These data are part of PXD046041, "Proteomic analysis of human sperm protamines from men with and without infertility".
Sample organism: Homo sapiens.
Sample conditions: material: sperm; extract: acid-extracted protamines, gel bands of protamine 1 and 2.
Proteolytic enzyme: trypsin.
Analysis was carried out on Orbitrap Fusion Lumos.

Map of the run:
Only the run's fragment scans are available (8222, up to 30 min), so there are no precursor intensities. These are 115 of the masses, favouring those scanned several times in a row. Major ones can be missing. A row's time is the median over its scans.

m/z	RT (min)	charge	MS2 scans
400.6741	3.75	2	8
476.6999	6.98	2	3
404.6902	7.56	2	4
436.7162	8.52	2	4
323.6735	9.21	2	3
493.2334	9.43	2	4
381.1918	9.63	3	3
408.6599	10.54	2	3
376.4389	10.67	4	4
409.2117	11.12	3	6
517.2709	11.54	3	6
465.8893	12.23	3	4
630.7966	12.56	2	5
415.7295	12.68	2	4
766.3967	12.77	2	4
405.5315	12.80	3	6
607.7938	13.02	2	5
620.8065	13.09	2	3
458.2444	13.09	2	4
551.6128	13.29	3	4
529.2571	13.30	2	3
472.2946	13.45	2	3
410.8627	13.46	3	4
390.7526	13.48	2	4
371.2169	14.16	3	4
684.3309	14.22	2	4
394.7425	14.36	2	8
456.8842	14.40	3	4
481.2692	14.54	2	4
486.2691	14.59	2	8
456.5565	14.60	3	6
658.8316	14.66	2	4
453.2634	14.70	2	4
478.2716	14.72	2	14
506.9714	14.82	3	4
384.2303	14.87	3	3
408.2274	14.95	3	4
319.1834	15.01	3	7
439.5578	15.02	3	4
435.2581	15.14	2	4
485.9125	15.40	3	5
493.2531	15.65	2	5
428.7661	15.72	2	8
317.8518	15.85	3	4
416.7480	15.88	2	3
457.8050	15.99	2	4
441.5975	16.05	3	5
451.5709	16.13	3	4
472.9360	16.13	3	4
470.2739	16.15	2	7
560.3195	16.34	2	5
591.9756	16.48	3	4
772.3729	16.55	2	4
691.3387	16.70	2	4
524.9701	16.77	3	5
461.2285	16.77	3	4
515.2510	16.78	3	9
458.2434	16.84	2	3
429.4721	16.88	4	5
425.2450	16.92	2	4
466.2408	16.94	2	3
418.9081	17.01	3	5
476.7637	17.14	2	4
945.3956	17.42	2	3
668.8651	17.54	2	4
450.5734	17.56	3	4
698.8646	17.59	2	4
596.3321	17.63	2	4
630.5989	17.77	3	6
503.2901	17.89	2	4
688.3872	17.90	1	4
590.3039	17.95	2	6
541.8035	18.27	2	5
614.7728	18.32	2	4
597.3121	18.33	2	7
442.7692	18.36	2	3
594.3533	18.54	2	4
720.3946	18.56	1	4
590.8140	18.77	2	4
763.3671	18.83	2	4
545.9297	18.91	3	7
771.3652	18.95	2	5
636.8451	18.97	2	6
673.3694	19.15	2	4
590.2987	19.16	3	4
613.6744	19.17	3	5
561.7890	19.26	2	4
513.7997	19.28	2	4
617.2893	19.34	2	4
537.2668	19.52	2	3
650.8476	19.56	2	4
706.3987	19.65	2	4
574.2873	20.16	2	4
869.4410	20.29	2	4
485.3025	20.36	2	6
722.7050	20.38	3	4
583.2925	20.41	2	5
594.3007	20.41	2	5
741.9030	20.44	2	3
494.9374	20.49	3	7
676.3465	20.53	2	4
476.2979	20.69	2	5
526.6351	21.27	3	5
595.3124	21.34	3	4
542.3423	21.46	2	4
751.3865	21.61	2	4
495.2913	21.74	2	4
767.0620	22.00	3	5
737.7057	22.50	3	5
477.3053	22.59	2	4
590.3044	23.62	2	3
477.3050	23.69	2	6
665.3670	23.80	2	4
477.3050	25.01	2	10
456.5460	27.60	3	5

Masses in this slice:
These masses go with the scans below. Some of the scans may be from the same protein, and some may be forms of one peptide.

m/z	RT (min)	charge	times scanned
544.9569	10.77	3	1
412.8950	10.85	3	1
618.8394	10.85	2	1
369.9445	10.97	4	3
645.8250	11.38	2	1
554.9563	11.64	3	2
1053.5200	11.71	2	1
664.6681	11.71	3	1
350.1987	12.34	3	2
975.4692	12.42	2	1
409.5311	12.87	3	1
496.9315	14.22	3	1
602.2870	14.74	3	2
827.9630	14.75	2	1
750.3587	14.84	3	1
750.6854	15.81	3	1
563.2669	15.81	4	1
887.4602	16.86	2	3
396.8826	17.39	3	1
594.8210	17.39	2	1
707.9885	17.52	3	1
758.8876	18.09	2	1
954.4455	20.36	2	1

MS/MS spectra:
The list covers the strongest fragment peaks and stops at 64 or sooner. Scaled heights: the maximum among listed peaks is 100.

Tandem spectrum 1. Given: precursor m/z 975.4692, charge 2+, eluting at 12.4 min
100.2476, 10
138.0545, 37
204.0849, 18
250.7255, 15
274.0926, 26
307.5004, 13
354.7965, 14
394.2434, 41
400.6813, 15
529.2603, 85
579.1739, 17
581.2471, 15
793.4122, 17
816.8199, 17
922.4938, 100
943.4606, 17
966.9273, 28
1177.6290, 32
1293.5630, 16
Best candidate: NTNNNQSPSAPPAKPPSTQ
How sure: toss-up, 60%
Other possibilities: something unlisted (toss-up, 40%)
Protein: A-kinase anchor protein 4 (AKAP4, Q5JQC9), if the peptide is right
Peak identities: internal PPAK 394.2434, y5 529.2603, y9 922.4938, y12 1177.6290, b13 1293.5630

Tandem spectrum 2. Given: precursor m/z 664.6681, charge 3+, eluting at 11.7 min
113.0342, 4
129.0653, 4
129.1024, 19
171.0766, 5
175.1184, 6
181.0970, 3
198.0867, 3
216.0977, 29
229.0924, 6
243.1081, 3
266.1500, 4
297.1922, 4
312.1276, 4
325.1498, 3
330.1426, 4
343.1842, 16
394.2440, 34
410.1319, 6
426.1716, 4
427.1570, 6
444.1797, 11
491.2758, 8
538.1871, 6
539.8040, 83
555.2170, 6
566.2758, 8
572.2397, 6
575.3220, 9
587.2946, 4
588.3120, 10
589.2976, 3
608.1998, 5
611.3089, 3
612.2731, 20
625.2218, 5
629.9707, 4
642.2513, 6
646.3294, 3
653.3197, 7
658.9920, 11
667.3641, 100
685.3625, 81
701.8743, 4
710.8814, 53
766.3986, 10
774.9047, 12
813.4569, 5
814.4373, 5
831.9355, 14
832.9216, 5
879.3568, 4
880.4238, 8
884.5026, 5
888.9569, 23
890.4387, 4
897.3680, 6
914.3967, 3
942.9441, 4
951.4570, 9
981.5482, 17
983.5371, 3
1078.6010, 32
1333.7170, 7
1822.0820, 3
Best candidate: TNNNQSPSAPPAKPPSTQR
How sure: near certain, 99%
Protein: A-kinase anchor protein 4 (AKAP4, Q5JQC9)
Peak identities: y1 175.1184, b2-H2O 198.0867, b2 216.0977, internal NN 229.0924, internal NQ 243.1081, internal APP 266.1500, internal PAK 297.1922, b3-H2O 312.1276, b3 330.1426, y6(2+) 343.1842, internal PPAK 394.2440, b4-H2O 426.1716, b4-NH3 427.1570, b4 444.1797, y9(2+) 491.2758, y10(2+) 539.8040, b5-NH3 555.2170, b5 572.2397, y11(2+) 575.3220, y5 588.3120, b6-NH3 642.2513, p-NH3(3+) 658.9920, y13(2+) 667.3641, y6 685.3625, y14-H2O(2+) 701.8743, y14(2+) 710.8814, y15-NH3(2+) 766.3986, y15(2+) 774.9047, y7 813.4569, y16(2+) 831.9355, y8 884.5026, y17(2+) 888.9569, b9-NH3 897.3680, b9 914.3967, y9 981.5482, y10 1078.6010, y13 1333.7170

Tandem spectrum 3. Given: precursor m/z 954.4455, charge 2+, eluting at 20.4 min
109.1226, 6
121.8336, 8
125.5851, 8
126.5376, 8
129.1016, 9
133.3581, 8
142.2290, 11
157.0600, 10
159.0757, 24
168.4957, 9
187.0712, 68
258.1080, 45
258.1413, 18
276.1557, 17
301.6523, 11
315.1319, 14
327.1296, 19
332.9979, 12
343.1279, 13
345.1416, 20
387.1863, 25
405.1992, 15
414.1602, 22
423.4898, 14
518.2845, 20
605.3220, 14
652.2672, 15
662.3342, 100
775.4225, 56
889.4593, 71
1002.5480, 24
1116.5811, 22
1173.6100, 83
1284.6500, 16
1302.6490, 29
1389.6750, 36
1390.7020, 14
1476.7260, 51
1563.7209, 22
Best candidate: DAASSSSEGNLNLGSLEEK
How sure: near certain, 99%
Protein: A-kinase anchor protein 4 (AKAP4, Q5JQC9)
Peak identities: y1-H2O 129.1016, a2 159.0757, b2 187.0712, b3 258.1080, y2-H2O 258.1413, y2 276.1557, b4-H2O 327.1296, b4 345.1416, y3-H2O 387.1863, y3 405.1992, b5-H2O 414.1602, y4 518.2845, y5 605.3220, y6 662.3342, y7 775.4225, y8 889.4593, y9 1002.5480, y10 1116.5811, y11 1173.6100, y12-H2O 1284.6500, y12 1302.6490, y13 1389.6750, y14 1476.7260, y15 1563.7209

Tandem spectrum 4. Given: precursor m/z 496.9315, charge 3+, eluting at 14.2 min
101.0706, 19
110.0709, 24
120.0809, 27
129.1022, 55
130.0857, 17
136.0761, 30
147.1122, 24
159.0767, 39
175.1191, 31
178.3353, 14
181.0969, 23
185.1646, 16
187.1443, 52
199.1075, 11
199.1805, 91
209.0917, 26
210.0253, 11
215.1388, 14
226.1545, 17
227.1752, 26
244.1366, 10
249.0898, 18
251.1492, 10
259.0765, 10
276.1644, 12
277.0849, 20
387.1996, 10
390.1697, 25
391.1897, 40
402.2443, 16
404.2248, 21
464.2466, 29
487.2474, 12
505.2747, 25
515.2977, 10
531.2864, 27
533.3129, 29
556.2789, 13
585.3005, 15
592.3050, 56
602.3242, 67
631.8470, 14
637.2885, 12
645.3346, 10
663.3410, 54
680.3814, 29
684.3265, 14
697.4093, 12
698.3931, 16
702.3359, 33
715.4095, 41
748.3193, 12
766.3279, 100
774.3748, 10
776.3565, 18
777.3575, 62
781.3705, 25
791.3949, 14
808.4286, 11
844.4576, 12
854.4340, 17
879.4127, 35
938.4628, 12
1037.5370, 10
Best candidate: EPPKVFQASTQTR
How sure: near certain, 99%
Protein: Myeloid leukemia factor 1 (MLF1, P58340)
Peak identities: immonium Q 101.0706, immonium F 120.0809, y1 175.1191, a2 199.1075, b2-H2O 209.0917, y4-H2O(2+) 244.1366, y2 276.1644, y3-NH3 387.1996, y3 404.2248, y4 505.2747, b5-H2O 533.3129, y5 592.3050, y11(2+) 631.8470, y6-H2O 645.3346, y6 663.3410, y12(2+) 680.3814, b6 698.3931, y7-NH3 774.3748, y7 791.3949, b7-H2O 808.4286, y8 938.4628, y9 1037.5370

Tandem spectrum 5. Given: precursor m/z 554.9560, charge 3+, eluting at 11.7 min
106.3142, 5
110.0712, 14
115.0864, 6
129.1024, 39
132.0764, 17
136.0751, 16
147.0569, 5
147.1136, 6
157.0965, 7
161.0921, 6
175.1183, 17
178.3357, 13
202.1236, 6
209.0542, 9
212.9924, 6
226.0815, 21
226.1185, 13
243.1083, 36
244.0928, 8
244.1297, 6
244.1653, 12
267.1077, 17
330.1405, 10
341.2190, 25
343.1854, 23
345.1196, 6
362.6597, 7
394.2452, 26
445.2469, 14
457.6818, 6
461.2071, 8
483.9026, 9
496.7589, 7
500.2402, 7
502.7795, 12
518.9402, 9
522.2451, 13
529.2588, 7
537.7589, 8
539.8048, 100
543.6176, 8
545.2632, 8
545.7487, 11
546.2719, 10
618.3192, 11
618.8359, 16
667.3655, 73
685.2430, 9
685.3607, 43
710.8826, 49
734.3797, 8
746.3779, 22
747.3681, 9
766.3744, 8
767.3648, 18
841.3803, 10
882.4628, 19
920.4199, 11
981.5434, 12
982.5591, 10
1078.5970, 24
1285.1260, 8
Compared with scan 2, the neutral mass is about 329.14 Da lighter. The peaks in common include scan 2's y1, y6, y6(2+), y9, y10, y10(2+), y13(2+) and y14(2+). Moved by the same mass: scan 2's b5 to 243.1083 (b2 here).
Best candidate: NQSPSAPPAKPPSTQR
How sure: very likely, 90%
Protein: A-kinase anchor protein 4 (AKAP4, Q5JQC9)
Peak identities: y1 175.1183, b2-NH3 226.0815, b2 243.1083, b3 330.1405, y6(2+) 343.1854, internal PPAK 394.2452, y13(3+) 445.2469, y10(2+) 539.8048, y12(2+) 618.8359, y13(2+) 667.3655, y6 685.3607, y14(2+) 710.8826, y9 981.5434, y10 1078.5970

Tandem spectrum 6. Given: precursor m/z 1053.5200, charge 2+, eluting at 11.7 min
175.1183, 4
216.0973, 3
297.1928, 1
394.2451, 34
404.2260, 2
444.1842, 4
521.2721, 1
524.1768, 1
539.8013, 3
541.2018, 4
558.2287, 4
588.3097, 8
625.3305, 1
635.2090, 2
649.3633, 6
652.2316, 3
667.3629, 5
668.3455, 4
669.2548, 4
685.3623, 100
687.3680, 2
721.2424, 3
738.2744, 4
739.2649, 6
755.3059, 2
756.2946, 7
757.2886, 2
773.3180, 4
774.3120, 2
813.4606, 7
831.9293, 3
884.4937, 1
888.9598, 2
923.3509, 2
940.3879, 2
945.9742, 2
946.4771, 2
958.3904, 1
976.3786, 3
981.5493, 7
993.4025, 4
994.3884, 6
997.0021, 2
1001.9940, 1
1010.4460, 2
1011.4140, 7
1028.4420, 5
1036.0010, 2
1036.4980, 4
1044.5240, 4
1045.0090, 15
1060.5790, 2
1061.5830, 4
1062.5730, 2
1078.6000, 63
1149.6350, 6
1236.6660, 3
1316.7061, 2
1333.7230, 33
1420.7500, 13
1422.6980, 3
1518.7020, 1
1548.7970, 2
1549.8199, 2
Against scan 2, the neutral mass is about 114.04 Da heavier. The peaks in common include scan 2's y8, y9, y10, y10(2+), y13, y13(2+), y16(2+) and y17(2+). Moved by the same mass: scan 2's b3 to 444.1842 (b4 here), b4 to 558.2287 (b5 here), b9 to 1028.4420 (b10 here).
Best candidate: NTNNNQSPSAPPAKPPSTQR
How sure: near certain, 99%
Protein: A-kinase anchor protein 4 (AKAP4, Q5JQC9)
Peak identities: y1 175.1183, b2 216.0973, internal PAK 297.1928, internal PPAK 394.2451, y3 404.2260, b4 444.1842, internal PSAPPA 521.2721, y10(2+) 539.8013, b5-NH3 541.2018, b5 558.2287, y5 588.3097, y13(2+) 667.3629, y6-NH3 668.3455, b6-NH3 669.2548, y6 685.3623, b7-H2O 755.3059, b7-NH3 756.2946, b7 773.3180, y7 813.4606, y16(2+) 831.9293, y8 884.4937, y17(2+) 888.9598, b9-NH3 940.3879, y18(2+) 945.9742, y18(2+) iso1 946.4771, y9 981.5493, b10-NH3 1011.4140, b10 1028.4420, p-H2O(2+) 1044.5240, p-NH3(2+) 1045.0090, y10-H2O 1060.5790, y10-NH3 1061.5830, y10 1078.6000, y11 1149.6350, y12 1236.6660, y13-NH3 1316.7061, y13 1333.7230, y14 1420.7500, y15 1548.7970

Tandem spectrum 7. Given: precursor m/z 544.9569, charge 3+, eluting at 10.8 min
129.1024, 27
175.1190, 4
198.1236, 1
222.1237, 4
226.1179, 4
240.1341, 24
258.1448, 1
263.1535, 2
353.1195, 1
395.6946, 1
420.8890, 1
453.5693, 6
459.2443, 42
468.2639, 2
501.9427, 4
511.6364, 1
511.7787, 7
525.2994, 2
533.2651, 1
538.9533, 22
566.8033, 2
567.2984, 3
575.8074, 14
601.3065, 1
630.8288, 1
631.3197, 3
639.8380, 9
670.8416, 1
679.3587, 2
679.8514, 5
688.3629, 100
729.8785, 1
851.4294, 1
Best candidate: EKPQQSPAIEHGRR
How sure: near certain, 99%
Protein: Myeloid leukemia factor 1 (MLF1, P58340)
Peak identities: y1 175.1190, internal PQ-CO 198.1236, internal PQ 226.1179, b2-H2O 240.1341, b2 258.1448, y4(2+) 263.1535, y12(3+) 459.2443, y8(2+) 468.2639, y13(3+) 501.9427, y9(2+) 511.7787, y4 525.2994, p-H2O(3+) 538.9533, y10-H2O(2+) 566.8033, y10-NH3(2+) 567.2984, y10(2+) 575.8074, y11-H2O(2+) 630.8288, y11-NH3(2+) 631.3197, y11(2+) 639.8380, y12-H2O(2+) 679.3587, y12-NH3(2+) 679.8514, y12(2+) 688.3629, b13(2+) 729.8785

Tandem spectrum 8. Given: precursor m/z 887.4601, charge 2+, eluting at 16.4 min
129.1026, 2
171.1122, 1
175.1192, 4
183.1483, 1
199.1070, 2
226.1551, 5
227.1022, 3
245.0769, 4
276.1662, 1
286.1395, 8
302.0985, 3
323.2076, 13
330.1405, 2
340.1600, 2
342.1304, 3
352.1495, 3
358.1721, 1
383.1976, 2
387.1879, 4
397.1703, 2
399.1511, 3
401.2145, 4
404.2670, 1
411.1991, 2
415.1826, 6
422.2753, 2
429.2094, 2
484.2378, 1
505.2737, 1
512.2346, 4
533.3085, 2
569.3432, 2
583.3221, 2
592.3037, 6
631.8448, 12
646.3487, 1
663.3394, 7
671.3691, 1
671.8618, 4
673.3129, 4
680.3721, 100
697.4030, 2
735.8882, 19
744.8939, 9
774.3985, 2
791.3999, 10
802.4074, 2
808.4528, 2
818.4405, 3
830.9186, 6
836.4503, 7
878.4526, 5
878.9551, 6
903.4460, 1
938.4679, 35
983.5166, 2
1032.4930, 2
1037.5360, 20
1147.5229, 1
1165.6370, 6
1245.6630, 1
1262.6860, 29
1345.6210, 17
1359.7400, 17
Compared with scan 4, the neutral mass is about 285.13 Da heavier. Recurring here: that scan's y4, y5, y6, y7, y8, y9, y11(2+) and y12(2+). Moved by the same mass: that scan's b6 to 983.5166 (b9 here).
Best candidate: IGDEPPKVFQASTQTR
How sure: near certain, 99%
Protein: Myeloid leukemia factor 1 (MLF1, P58340)
Peak identities: b2 171.1122, y1 175.1192, internal EP-CO 199.1070, internal PK 226.1551, internal EP 227.1022, internal DE 245.0769, y2 276.1662, b3 286.1395, internal GDE 302.0985, internal PPK 323.2076, internal DEP 342.1304, a4 387.1879, b4-H2O 397.1703, internal GDEP 399.1511, b4 415.1826, internal PPKV 422.2753, a5 484.2378, y4 505.2737, b5 512.2346, internal PPKVF 569.3432, y10(2+) 583.3221, y5 592.3037, y11(2+) 631.8448, y6 663.3394, y12-H2O(2+) 671.3691, y12-NH3(2+) 671.8618, y12(2+) 680.3721, internal PPKVFQ 697.4030, y13-H2O(2+) 735.8882, y13(2+) 744.8939, y7 791.3999, y14(2+) 802.4074, a8 808.4528, b8-H2O 818.4405, y15(2+) 830.9186, b8 836.4503, p-H2O(2+) 878.4526, p-H2O(2+) iso1 878.9551, y8 938.4679, b9 983.5166, y9 1037.5360, y10 1165.6370, y11-NH3 1245.6630, y11 1262.6860, y12 1359.7400

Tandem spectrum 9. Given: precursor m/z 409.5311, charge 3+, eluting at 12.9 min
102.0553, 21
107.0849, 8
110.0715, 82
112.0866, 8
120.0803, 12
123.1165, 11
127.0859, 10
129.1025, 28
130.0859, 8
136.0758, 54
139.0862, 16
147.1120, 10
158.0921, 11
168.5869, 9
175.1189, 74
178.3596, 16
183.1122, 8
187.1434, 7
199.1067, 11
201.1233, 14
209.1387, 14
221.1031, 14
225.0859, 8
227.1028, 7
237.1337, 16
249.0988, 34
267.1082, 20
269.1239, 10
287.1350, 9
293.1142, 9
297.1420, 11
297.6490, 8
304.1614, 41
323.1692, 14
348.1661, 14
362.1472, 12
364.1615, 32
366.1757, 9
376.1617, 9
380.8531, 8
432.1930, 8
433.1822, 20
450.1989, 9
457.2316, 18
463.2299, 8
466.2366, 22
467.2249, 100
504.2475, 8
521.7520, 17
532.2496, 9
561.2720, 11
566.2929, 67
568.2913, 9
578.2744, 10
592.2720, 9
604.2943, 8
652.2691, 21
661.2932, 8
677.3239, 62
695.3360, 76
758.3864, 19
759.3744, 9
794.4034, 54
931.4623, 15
Best candidate: VSDMVEDLYR
How sure: very likely, 85%
Other possibilities: something unlisted (long shot, 15%)
Protein: TPR and ankyrin repeat-containing protein 1 (TRANK1, O15050)
Peak identities: immonium E 102.0553, immonium R-NH3 112.0866, immonium Y 136.0758, y1-NH3 158.0921, y1 175.1189, y5(2+) 348.1661, b4 433.1822, internal VEDL 457.2316, y7(2+) 463.2299, a5 504.2475, b5 532.2496, y4 566.2929, b6 661.2932, y5-H2O 677.3239, y5 695.3360, y6 794.4034

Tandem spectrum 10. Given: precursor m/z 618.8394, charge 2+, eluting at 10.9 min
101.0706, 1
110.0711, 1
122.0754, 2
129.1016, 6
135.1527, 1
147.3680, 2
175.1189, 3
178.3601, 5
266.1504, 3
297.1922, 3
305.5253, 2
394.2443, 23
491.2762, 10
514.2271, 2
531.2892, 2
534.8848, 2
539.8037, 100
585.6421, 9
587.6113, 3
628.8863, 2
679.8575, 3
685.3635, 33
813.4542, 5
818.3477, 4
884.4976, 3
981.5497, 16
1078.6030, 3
Compared with scan 5, this peptide measures about 426.18 Da lighter. The peaks in common include that scan's y1, y6, y9, y10 and y10(2+).
Best candidate: SAPPAKPPSTQR
How sure: near certain, 99%
Protein: A-kinase anchor protein 4 (AKAP4, Q5JQC9)
Peak identities: immonium Q 101.0706, y1 175.1189, internal APP 266.1504, internal PAK 297.1922, internal PPAK 394.2443, y9(2+) 491.2762, y10-NH3(2+) 531.2892, y10(2+) 539.8037, y6 685.3635, y7 813.4542, y8 884.4976, y9 981.5497, y10 1078.6030

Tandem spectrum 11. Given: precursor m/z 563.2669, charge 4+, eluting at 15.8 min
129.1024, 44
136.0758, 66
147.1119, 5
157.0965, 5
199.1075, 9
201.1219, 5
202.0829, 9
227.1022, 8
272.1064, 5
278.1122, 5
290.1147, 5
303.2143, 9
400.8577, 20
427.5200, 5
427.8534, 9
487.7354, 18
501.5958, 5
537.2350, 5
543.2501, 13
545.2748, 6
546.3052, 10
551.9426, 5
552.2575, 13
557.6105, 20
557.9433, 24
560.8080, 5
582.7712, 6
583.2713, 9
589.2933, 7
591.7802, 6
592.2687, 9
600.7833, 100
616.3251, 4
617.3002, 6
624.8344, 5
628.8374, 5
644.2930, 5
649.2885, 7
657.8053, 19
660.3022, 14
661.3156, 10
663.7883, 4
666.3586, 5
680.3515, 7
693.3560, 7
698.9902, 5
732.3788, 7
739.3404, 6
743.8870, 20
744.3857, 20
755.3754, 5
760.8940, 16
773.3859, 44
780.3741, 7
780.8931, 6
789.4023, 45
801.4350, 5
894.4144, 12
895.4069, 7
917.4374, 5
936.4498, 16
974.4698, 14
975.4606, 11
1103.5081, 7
Best candidate: no reliable match

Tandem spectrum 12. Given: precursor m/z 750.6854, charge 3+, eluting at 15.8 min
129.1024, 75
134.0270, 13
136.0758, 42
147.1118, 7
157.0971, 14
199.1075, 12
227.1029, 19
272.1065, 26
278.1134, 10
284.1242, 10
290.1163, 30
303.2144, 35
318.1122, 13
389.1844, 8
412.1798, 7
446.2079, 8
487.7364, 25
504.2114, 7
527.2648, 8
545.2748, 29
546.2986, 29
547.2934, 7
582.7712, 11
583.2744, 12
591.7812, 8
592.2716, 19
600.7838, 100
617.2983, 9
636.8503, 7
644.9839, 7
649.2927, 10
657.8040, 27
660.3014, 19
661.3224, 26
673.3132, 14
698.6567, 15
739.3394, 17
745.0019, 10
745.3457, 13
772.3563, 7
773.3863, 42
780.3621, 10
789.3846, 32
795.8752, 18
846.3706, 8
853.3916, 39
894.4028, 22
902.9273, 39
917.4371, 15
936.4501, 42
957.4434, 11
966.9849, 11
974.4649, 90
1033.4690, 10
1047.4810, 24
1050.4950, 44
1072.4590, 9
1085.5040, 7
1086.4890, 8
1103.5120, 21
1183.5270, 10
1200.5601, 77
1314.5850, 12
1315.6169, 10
Best candidate: not identified

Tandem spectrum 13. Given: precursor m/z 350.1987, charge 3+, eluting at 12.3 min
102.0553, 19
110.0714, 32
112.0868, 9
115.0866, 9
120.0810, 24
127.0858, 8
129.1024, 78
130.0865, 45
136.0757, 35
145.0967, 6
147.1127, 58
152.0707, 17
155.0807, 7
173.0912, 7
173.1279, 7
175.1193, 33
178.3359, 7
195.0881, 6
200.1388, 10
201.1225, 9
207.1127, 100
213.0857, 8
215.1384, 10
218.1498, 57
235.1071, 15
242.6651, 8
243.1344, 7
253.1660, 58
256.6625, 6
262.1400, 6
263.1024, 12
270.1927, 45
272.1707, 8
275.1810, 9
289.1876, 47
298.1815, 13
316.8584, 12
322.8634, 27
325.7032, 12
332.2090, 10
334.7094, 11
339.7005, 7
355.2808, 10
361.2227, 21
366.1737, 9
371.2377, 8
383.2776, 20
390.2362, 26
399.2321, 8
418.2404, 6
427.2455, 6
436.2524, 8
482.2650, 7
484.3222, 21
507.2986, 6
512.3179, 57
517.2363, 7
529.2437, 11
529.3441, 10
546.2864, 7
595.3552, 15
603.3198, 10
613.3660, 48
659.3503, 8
Best candidate: LRLEM(ox)TAAK
How sure: near certain, 99%
Protein: A-kinase anchor protein 4 (AKAP4, Q5JQC9)
Peak identities: immonium E 102.0553, immonium R-NH3 112.0868, b2-NH3(2+) 127.0858, y1-H2O 129.1024, y1-NH3 130.0865, y3(2+) 145.0967, y1 147.1127, y2-H2O 200.1388, y2-NH3 201.1225, y2 218.1498, b2-NH3 253.1660, b4(2+) 256.6625, b2 270.1927, y3 289.1876, a3 355.2808, b3 383.2776, y4 390.2362, internal RLE 399.2321, a4 484.3222, b4 512.3179, b5-CH4SO 595.3552, b5 659.3503

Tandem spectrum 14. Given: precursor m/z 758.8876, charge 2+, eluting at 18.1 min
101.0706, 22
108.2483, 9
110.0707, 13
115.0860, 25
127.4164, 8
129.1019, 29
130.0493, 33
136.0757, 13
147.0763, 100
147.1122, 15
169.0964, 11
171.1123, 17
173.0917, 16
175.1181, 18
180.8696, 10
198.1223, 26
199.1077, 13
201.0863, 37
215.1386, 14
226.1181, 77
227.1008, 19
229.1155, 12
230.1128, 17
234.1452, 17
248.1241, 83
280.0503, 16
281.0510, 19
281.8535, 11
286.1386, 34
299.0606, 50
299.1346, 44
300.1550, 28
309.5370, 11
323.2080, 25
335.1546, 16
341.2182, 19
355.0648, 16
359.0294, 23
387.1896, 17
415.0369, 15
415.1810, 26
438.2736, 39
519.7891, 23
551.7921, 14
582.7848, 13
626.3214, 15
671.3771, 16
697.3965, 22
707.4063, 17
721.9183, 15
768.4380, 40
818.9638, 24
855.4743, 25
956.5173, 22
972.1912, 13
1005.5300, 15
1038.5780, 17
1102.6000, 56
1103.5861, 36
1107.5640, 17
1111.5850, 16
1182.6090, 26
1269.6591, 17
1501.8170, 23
Against scan 8, the neutral mass is about 257.14 Da lighter. Shared peaks include that scan's b2, b3 and b4. Moved by the same mass, divided by the ion's charge: that scan's y4 to 248.1241 (y2 here), y5 to 335.1546 (y3 here), y11 to 1005.5300 (y9 here), y12 to 1102.6000 (y10 here), y12(2+) to 551.7921 (y10(2+) here).
Best candidate: IGDEPPKVFQASTQ
How sure: near certain, 99%
Protein: Myeloid leukemia factor 1 (MLF1, P58340)
Peak identities: immonium Q 101.0706, y1-NH3 130.0493, y1 147.0763, b2 171.1123, y2-H2O 230.1128, y2 248.1241, b3 286.1386, internal PPK 323.2080, y3 335.1546, b4 415.1810, y10(2+) 551.7921, b12-H2O(2+) 626.3214, internal PPKVFQ 697.3965, y9 1005.5300, y10 1102.6000, b10 1111.5850, b11 1182.6090, b12 1269.6591

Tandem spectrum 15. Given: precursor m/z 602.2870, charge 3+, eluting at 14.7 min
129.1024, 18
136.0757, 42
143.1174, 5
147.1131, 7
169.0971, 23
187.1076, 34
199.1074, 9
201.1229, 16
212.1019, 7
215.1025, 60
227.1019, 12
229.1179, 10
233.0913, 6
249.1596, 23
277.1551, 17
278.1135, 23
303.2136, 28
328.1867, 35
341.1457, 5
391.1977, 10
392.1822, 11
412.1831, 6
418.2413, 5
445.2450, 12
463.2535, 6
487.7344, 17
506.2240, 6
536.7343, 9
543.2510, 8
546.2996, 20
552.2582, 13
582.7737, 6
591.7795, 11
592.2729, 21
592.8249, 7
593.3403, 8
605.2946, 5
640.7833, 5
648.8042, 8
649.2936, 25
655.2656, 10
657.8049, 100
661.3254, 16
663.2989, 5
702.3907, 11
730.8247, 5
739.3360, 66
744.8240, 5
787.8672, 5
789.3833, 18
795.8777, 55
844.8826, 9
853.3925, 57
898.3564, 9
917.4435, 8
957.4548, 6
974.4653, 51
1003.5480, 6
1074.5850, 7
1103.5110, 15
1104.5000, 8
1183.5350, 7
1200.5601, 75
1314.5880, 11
Best candidate: VDLYNPEGQQDQDRK
How sure: near certain, 99%
Protein: A-kinase anchor protein 4 (AKAP4, Q5JQC9)
Peak identities: y1-H2O 129.1024, immonium Y 136.0757, y1 147.1131, a2 187.1076, internal PE-CO 199.1074, internal DL-CO 201.1229, internal NP 212.1019, b2 215.1025, internal PE 227.1019, internal DL 229.1179, internal LY-CO 249.1596, internal LY 277.1551, internal YN 278.1135, y2 303.2136, b3 328.1867, internal NPE 341.1457, internal LYN 391.1977, internal DLY 392.1822, internal PEGQ 412.1831, y3 418.2413, y8(2+) 487.7344, internal DLYN 506.2240, y9-H2O(2+) 543.2510, y4 546.2996, y9(2+) 552.2582, y10-H2O(2+) 591.7795, y10-NH3(2+) 592.2729, b5 605.2946, y11-H2O(2+) 648.8042, y11-NH3(2+) 649.2936, internal PEGQQD 655.2656, y11(2+) 657.8049, y5 661.3254, y12-NH3(2+) 730.8247, y12(2+) 739.3360, y6 789.3833, y13(2+) 795.8777, y14-NH3(2+) 844.8826, y14(2+) 853.3925, y7 917.4435, y8 974.4653, y9 1103.5110, y10-NH3 1183.5350, y10 1200.5601

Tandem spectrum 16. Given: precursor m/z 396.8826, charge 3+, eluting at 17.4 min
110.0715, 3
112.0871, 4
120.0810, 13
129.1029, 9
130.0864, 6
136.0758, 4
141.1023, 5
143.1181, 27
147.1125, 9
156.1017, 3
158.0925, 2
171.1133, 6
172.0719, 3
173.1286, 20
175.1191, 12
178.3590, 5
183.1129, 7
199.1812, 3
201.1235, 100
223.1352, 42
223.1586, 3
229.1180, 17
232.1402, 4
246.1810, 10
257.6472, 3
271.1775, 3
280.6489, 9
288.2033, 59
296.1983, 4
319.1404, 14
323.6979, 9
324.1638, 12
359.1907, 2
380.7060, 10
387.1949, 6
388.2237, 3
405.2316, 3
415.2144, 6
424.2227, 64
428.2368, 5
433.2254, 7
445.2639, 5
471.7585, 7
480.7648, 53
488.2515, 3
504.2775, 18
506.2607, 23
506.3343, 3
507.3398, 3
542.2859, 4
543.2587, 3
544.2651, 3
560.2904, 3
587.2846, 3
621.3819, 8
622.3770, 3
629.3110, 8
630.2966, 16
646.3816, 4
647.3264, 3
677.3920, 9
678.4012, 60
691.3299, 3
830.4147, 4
Best candidate: DLLSISDGRGR
How sure: near certain, 99%
Protein: Myeloid leukemia factor 1 (MLF1, P58340)
Peak identities: immonium R-NH3 112.0871, y1-NH3 158.0925, y1 175.1191, a2 201.1235, y4(2+) 223.1352, b2 229.1180, y2 232.1402, y5(2+) 280.6489, y6(2+) 324.1638, y7(2+) 380.7060, y8-H2O(2+) 415.2144, y8(2+) 424.2227, y4-NH3 428.2368, y4 445.2639, y9-H2O(2+) 471.7585, y9(2+) 480.7648, y5-NH3 543.2587, y5 560.2904, y6-H2O 629.3110, y6-NH3 630.2966, y6 647.3264, y8-NH3 830.4147

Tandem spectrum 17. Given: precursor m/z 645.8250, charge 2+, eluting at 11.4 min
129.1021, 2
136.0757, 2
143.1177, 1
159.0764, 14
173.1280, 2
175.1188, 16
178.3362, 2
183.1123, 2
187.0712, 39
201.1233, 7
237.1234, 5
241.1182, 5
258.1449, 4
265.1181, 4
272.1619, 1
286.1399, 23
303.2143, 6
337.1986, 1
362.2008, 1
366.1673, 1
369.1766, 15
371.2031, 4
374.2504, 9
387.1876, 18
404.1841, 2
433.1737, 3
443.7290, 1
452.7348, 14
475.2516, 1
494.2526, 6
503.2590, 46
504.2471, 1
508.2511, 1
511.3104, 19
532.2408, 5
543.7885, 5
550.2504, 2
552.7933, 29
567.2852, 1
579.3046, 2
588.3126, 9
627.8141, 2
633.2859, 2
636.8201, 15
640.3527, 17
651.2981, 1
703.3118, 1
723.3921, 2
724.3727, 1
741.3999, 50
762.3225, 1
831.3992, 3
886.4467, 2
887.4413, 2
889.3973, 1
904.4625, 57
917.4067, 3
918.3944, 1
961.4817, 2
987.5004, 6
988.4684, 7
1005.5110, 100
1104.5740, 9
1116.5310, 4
Best candidate: DAVTYTEHAKR
How sure: near certain, 99%
Protein: Histone H4 (H4C1, P62805)
Peak identities: immonium Y 136.0757, a2 159.0764, internal VT-CO 173.1280, y1 175.1188, internal VT-H2O 183.1123, b2 187.0712, internal VT 201.1233, internal TY-CO 237.1234, a3 258.1449, internal TY 265.1181, internal AVT 272.1619, b3 286.1399, y2 303.2143, internal HAK 337.1986, y6-H2O(2+) 362.2008, internal TYT 366.1673, b4-H2O 369.1766, y6(2+) 371.2031, y3 374.2504, b4 387.1876, y7-H2O(2+) 443.7290, y7(2+) 452.7348, y8-H2O(2+) 494.2526, y8(2+) 503.2590, y4 511.3104, b5-H2O 532.2408, y9-H2O(2+) 543.7885, b5 550.2504, y9(2+) 552.7933, y10-H2O(2+) 579.3046, y10(2+) 588.3126, b6-H2O 633.2859, p-H2O(2+) 636.8201, y5 640.3527, b6 651.2981, y6-H2O 723.3921, y6-NH3 724.3727, y6 741.3999, b7-H2O 762.3225, y7-H2O 886.4467, y7-NH3 887.4413, y7 904.4625, b8 917.4067, y8-H2O 987.5004, y8 1005.5110, y9 1104.5740, b10 1116.5310

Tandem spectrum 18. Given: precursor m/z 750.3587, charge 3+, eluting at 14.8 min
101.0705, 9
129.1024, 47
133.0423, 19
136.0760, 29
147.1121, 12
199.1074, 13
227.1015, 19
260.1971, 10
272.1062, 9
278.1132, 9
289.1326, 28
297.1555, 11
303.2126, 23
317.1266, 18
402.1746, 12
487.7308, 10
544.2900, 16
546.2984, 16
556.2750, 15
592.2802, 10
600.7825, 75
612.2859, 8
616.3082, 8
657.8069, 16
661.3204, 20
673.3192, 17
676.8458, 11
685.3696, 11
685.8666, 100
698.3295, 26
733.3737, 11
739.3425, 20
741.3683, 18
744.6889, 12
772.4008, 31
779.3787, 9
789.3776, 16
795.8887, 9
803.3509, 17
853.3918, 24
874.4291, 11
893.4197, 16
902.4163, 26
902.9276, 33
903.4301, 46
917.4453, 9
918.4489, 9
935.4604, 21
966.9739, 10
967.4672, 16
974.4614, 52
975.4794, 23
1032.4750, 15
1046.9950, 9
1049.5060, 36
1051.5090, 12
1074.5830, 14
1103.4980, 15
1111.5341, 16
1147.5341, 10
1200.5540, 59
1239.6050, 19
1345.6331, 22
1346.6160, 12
Compared with scan 15, the neutral mass is about 444.22 Da heavier. Shared peaks include scan 15's y8, y8(2+), y9, y10, y11(2+), y12(2+), y13(2+) and y14(2+). Moved by the same mass: scan 15's b3 to 772.4008 (b7 here), b5 to 1049.5060 (b9 here).
Best candidate: GVC(cam)KVDLYNPEGQQDQDRK
How sure: near certain, 99%
Protein: A-kinase anchor protein 4 (AKAP4, Q5JQC9)
Peak identities: immonium Q 101.0705, a2 129.1024, immonium C(cam) 133.0423, immonium Y 136.0760, y1 147.1121, internal PE-CO 199.1074, internal PE 227.1015, internal YN 278.1132, a3 289.1326, y2 303.2126, b3 317.1266, y8(2+) 487.7308, b5 544.2900, y4 546.2984, y10-NH3(2+) 592.2802, y10(2+) 600.7825, y11(2+) 657.8069, y5 661.3204, y17(3+) 698.3295, y12(2+) 739.3425, p-NH3(3+) 744.6889, b7 772.4008, y6 789.3776, y13(2+) 795.8887, y14(2+) 853.3918, y15(2+) 902.9276, y15(2+) iso1 903.4301, y7 917.4453, b8-NH3 918.4489, b8 935.4604, y16(2+) 966.9739, y16(2+) iso1 967.4672, y8 974.4614, b9-NH3 1032.4750, y17(2+) 1046.9950, b9 1049.5060, y9 1103.4980, y10 1200.5540

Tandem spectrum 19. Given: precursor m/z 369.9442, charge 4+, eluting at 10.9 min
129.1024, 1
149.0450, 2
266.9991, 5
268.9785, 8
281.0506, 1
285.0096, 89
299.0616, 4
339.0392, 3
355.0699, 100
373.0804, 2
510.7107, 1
Best candidate: EKPQQSPAIEHGR
How sure: toss-up, 60%
Other possibilities: something unlisted (toss-up, 40%)
Protein: Myeloid leukemia factor 1 (MLF1, P58340), if the peptide is right
Peak identities: -

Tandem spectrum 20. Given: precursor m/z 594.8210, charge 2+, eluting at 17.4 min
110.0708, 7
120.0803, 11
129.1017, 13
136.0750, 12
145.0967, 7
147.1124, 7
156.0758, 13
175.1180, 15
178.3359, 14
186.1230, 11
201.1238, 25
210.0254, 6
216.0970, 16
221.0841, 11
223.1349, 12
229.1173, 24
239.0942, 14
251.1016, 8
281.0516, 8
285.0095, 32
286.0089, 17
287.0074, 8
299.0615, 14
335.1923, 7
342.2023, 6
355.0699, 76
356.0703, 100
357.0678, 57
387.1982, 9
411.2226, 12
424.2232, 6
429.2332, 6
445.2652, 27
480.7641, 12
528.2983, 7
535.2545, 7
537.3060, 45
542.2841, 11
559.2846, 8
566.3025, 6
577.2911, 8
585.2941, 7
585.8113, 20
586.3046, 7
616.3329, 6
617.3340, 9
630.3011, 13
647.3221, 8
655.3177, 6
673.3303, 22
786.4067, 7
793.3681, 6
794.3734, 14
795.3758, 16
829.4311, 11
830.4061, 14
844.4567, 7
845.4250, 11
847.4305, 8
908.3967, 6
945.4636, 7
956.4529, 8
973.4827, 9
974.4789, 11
The same neutral mass as scan 16, at another charge and at about the same time. Recurring here: that scan's b2, y1, y4, y6, y8(2+) and y9(2+).
Best candidate: DLLSISDGRGR
How sure: near certain, 99%
Protein: Myeloid leukemia factor 1 (MLF1, P58340)
Peak identities: y1 175.1180, a2 201.1238, b2 229.1173, b3 342.2023, b4-H2O 411.2226, y8(2+) 424.2232, b4 429.2332, y4 445.2652, y9(2+) 480.7641, y10-H2O(2+) 528.2983, y10(2+) 537.3060, y5-H2O 542.2841, p-H2O(2+) 585.8113, p-NH3(2+) 586.3046, y6-NH3 630.3011, y6 647.3221, y8-H2O 829.4311, y8-NH3 830.4061, y8 847.4305

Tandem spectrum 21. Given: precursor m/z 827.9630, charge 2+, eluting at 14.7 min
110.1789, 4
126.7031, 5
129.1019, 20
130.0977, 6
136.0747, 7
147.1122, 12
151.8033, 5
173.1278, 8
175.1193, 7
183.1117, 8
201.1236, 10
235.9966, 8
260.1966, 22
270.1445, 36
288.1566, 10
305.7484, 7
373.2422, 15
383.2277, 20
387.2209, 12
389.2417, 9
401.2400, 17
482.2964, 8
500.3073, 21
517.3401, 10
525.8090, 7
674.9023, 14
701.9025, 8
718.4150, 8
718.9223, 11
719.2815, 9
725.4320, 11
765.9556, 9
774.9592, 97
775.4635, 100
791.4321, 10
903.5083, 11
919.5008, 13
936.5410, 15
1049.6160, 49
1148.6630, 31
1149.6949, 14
Best candidate: unassigned

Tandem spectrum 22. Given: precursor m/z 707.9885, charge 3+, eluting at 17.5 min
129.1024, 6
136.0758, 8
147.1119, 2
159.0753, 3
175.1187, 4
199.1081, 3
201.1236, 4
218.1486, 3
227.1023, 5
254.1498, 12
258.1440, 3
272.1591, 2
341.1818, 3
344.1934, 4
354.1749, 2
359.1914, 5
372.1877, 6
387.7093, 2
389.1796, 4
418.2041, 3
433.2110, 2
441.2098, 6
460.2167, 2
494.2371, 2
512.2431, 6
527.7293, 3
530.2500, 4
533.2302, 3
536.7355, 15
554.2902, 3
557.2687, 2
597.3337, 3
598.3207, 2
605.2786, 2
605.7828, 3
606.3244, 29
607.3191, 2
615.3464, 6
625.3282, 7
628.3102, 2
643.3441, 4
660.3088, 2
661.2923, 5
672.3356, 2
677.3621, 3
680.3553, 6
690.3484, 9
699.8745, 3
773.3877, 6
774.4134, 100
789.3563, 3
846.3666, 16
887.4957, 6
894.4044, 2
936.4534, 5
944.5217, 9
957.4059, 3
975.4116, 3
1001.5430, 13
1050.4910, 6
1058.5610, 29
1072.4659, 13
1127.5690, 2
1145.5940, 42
Best candidate: GVC(cam)KVDLYN(deam)PEGQQDQDR
How sure: very likely, 90%
Protein: A-kinase anchor protein 4 (AKAP4, Q5JQC9)
Peak identities: a2 129.1024, immonium Y 136.0758, y1 175.1187, y3 418.2041, y9-H2O(2+) 527.7293, y4 533.2302, y9(2+) 536.7355, y5 661.2923, y7 846.3666, y15-H2O(2+) 894.4044, y8-H2O 957.4059, y8 975.4116, b9 1050.4910, y9 1072.4659

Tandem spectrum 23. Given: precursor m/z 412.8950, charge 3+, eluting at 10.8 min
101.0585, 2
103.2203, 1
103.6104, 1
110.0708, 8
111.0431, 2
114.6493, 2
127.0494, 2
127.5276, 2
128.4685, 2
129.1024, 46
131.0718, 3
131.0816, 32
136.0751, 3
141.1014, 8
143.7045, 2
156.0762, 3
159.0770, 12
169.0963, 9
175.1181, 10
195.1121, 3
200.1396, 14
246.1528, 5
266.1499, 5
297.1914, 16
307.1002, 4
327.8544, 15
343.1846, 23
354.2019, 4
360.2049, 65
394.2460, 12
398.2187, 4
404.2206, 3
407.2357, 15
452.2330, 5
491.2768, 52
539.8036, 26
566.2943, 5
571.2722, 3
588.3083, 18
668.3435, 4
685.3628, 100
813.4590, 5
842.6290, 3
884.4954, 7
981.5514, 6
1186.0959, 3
The same neutral mass as scan 10, in a different charge state and at about the same time. Recurring here: that scan's y1, y6, y7, y8, y9, y9(2+) and y10(2+).
Best candidate: SAPPAKPPSTQR
How sure: near certain, 99%
Protein: A-kinase anchor protein 4 (AKAP4, Q5JQC9)
Peak identities: a2 131.0816, internal AP-CO 141.1014, b2 159.0770, internal AP 169.0963, y1 175.1181, internal PP 195.1121, internal AK 200.1396, internal APP 266.1499, internal PAK 297.1914, y9(3+) 327.8544, y6(2+) 343.1846, y10(3+) 360.2049, internal PPAK 394.2460, y3 404.2206, y7(2+) 407.2357, y9(2+) 491.2768, y10(2+) 539.8036, y5 588.3083, y6-NH3 668.3435, y6 685.3628, y7 813.4590, y8 884.4954, y9 981.5514

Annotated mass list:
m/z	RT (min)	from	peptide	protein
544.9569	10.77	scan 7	EKPQQSPAIEHGRR	MLF1
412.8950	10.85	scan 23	SAPPAKPPSTQR	AKAP4
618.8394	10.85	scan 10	SAPPAKPPSTQR	AKAP4
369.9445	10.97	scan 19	EKPQQSPAIEHGR (uncertain)	MLF1, if the peptide is right
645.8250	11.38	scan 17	DAVTYTEHAKR	H4C1
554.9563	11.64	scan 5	NQSPSAPPAKPPSTQR	AKAP4
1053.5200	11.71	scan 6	NTNNNQSPSAPPAKPPSTQR	AKAP4
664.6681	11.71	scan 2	TNNNQSPSAPPAKPPSTQR	AKAP4
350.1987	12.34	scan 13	LRLEM(ox)TAAK	AKAP4
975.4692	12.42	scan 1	NTNNNQSPSAPPAKPPSTQ (uncertain)	AKAP4, if the peptide is right
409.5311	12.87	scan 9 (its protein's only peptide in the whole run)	VSDMVEDLYR	TRANK1 (rests on one peptide)
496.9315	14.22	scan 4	EPPKVFQASTQTR	MLF1
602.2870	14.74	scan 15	VDLYNPEGQQDQDRK	AKAP4
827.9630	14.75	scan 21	unknown	-
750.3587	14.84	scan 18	GVC(cam)KVDLYNPEGQQDQDRK	AKAP4
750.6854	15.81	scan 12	unknown	-
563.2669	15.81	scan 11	unknown	-
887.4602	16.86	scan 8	IGDEPPKVFQASTQTR	MLF1
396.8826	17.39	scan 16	DLLSISDGRGR	MLF1
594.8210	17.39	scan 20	DLLSISDGRGR	MLF1
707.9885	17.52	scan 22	GVC(cam)KVDLYN(deam)PEGQQDQDR	AKAP4
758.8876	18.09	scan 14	IGDEPPKVFQASTQ	MLF1
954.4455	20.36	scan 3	DAASSSSEGNLNLGSLEEK	AKAP4

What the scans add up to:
- Scans 2, 3, 5, 6, 10, 13, 15, 18, 22 and 23: 9 peptides of A-kinase anchor protein 4 (AKAP4, Q5JQC9). These scans cover residues 22-40, 59-77 and 175-203 of its 854 residues. Scan 1 may belong here too.
- Scans 4, 7, 8, 14, 16 and 20: 5 peptides of Myeloid leukemia factor 1 (MLF1, P58340). These scans cover residues 40-50, 116-131 and 235-248 of its 268 residues. Scan 19 may belong here too.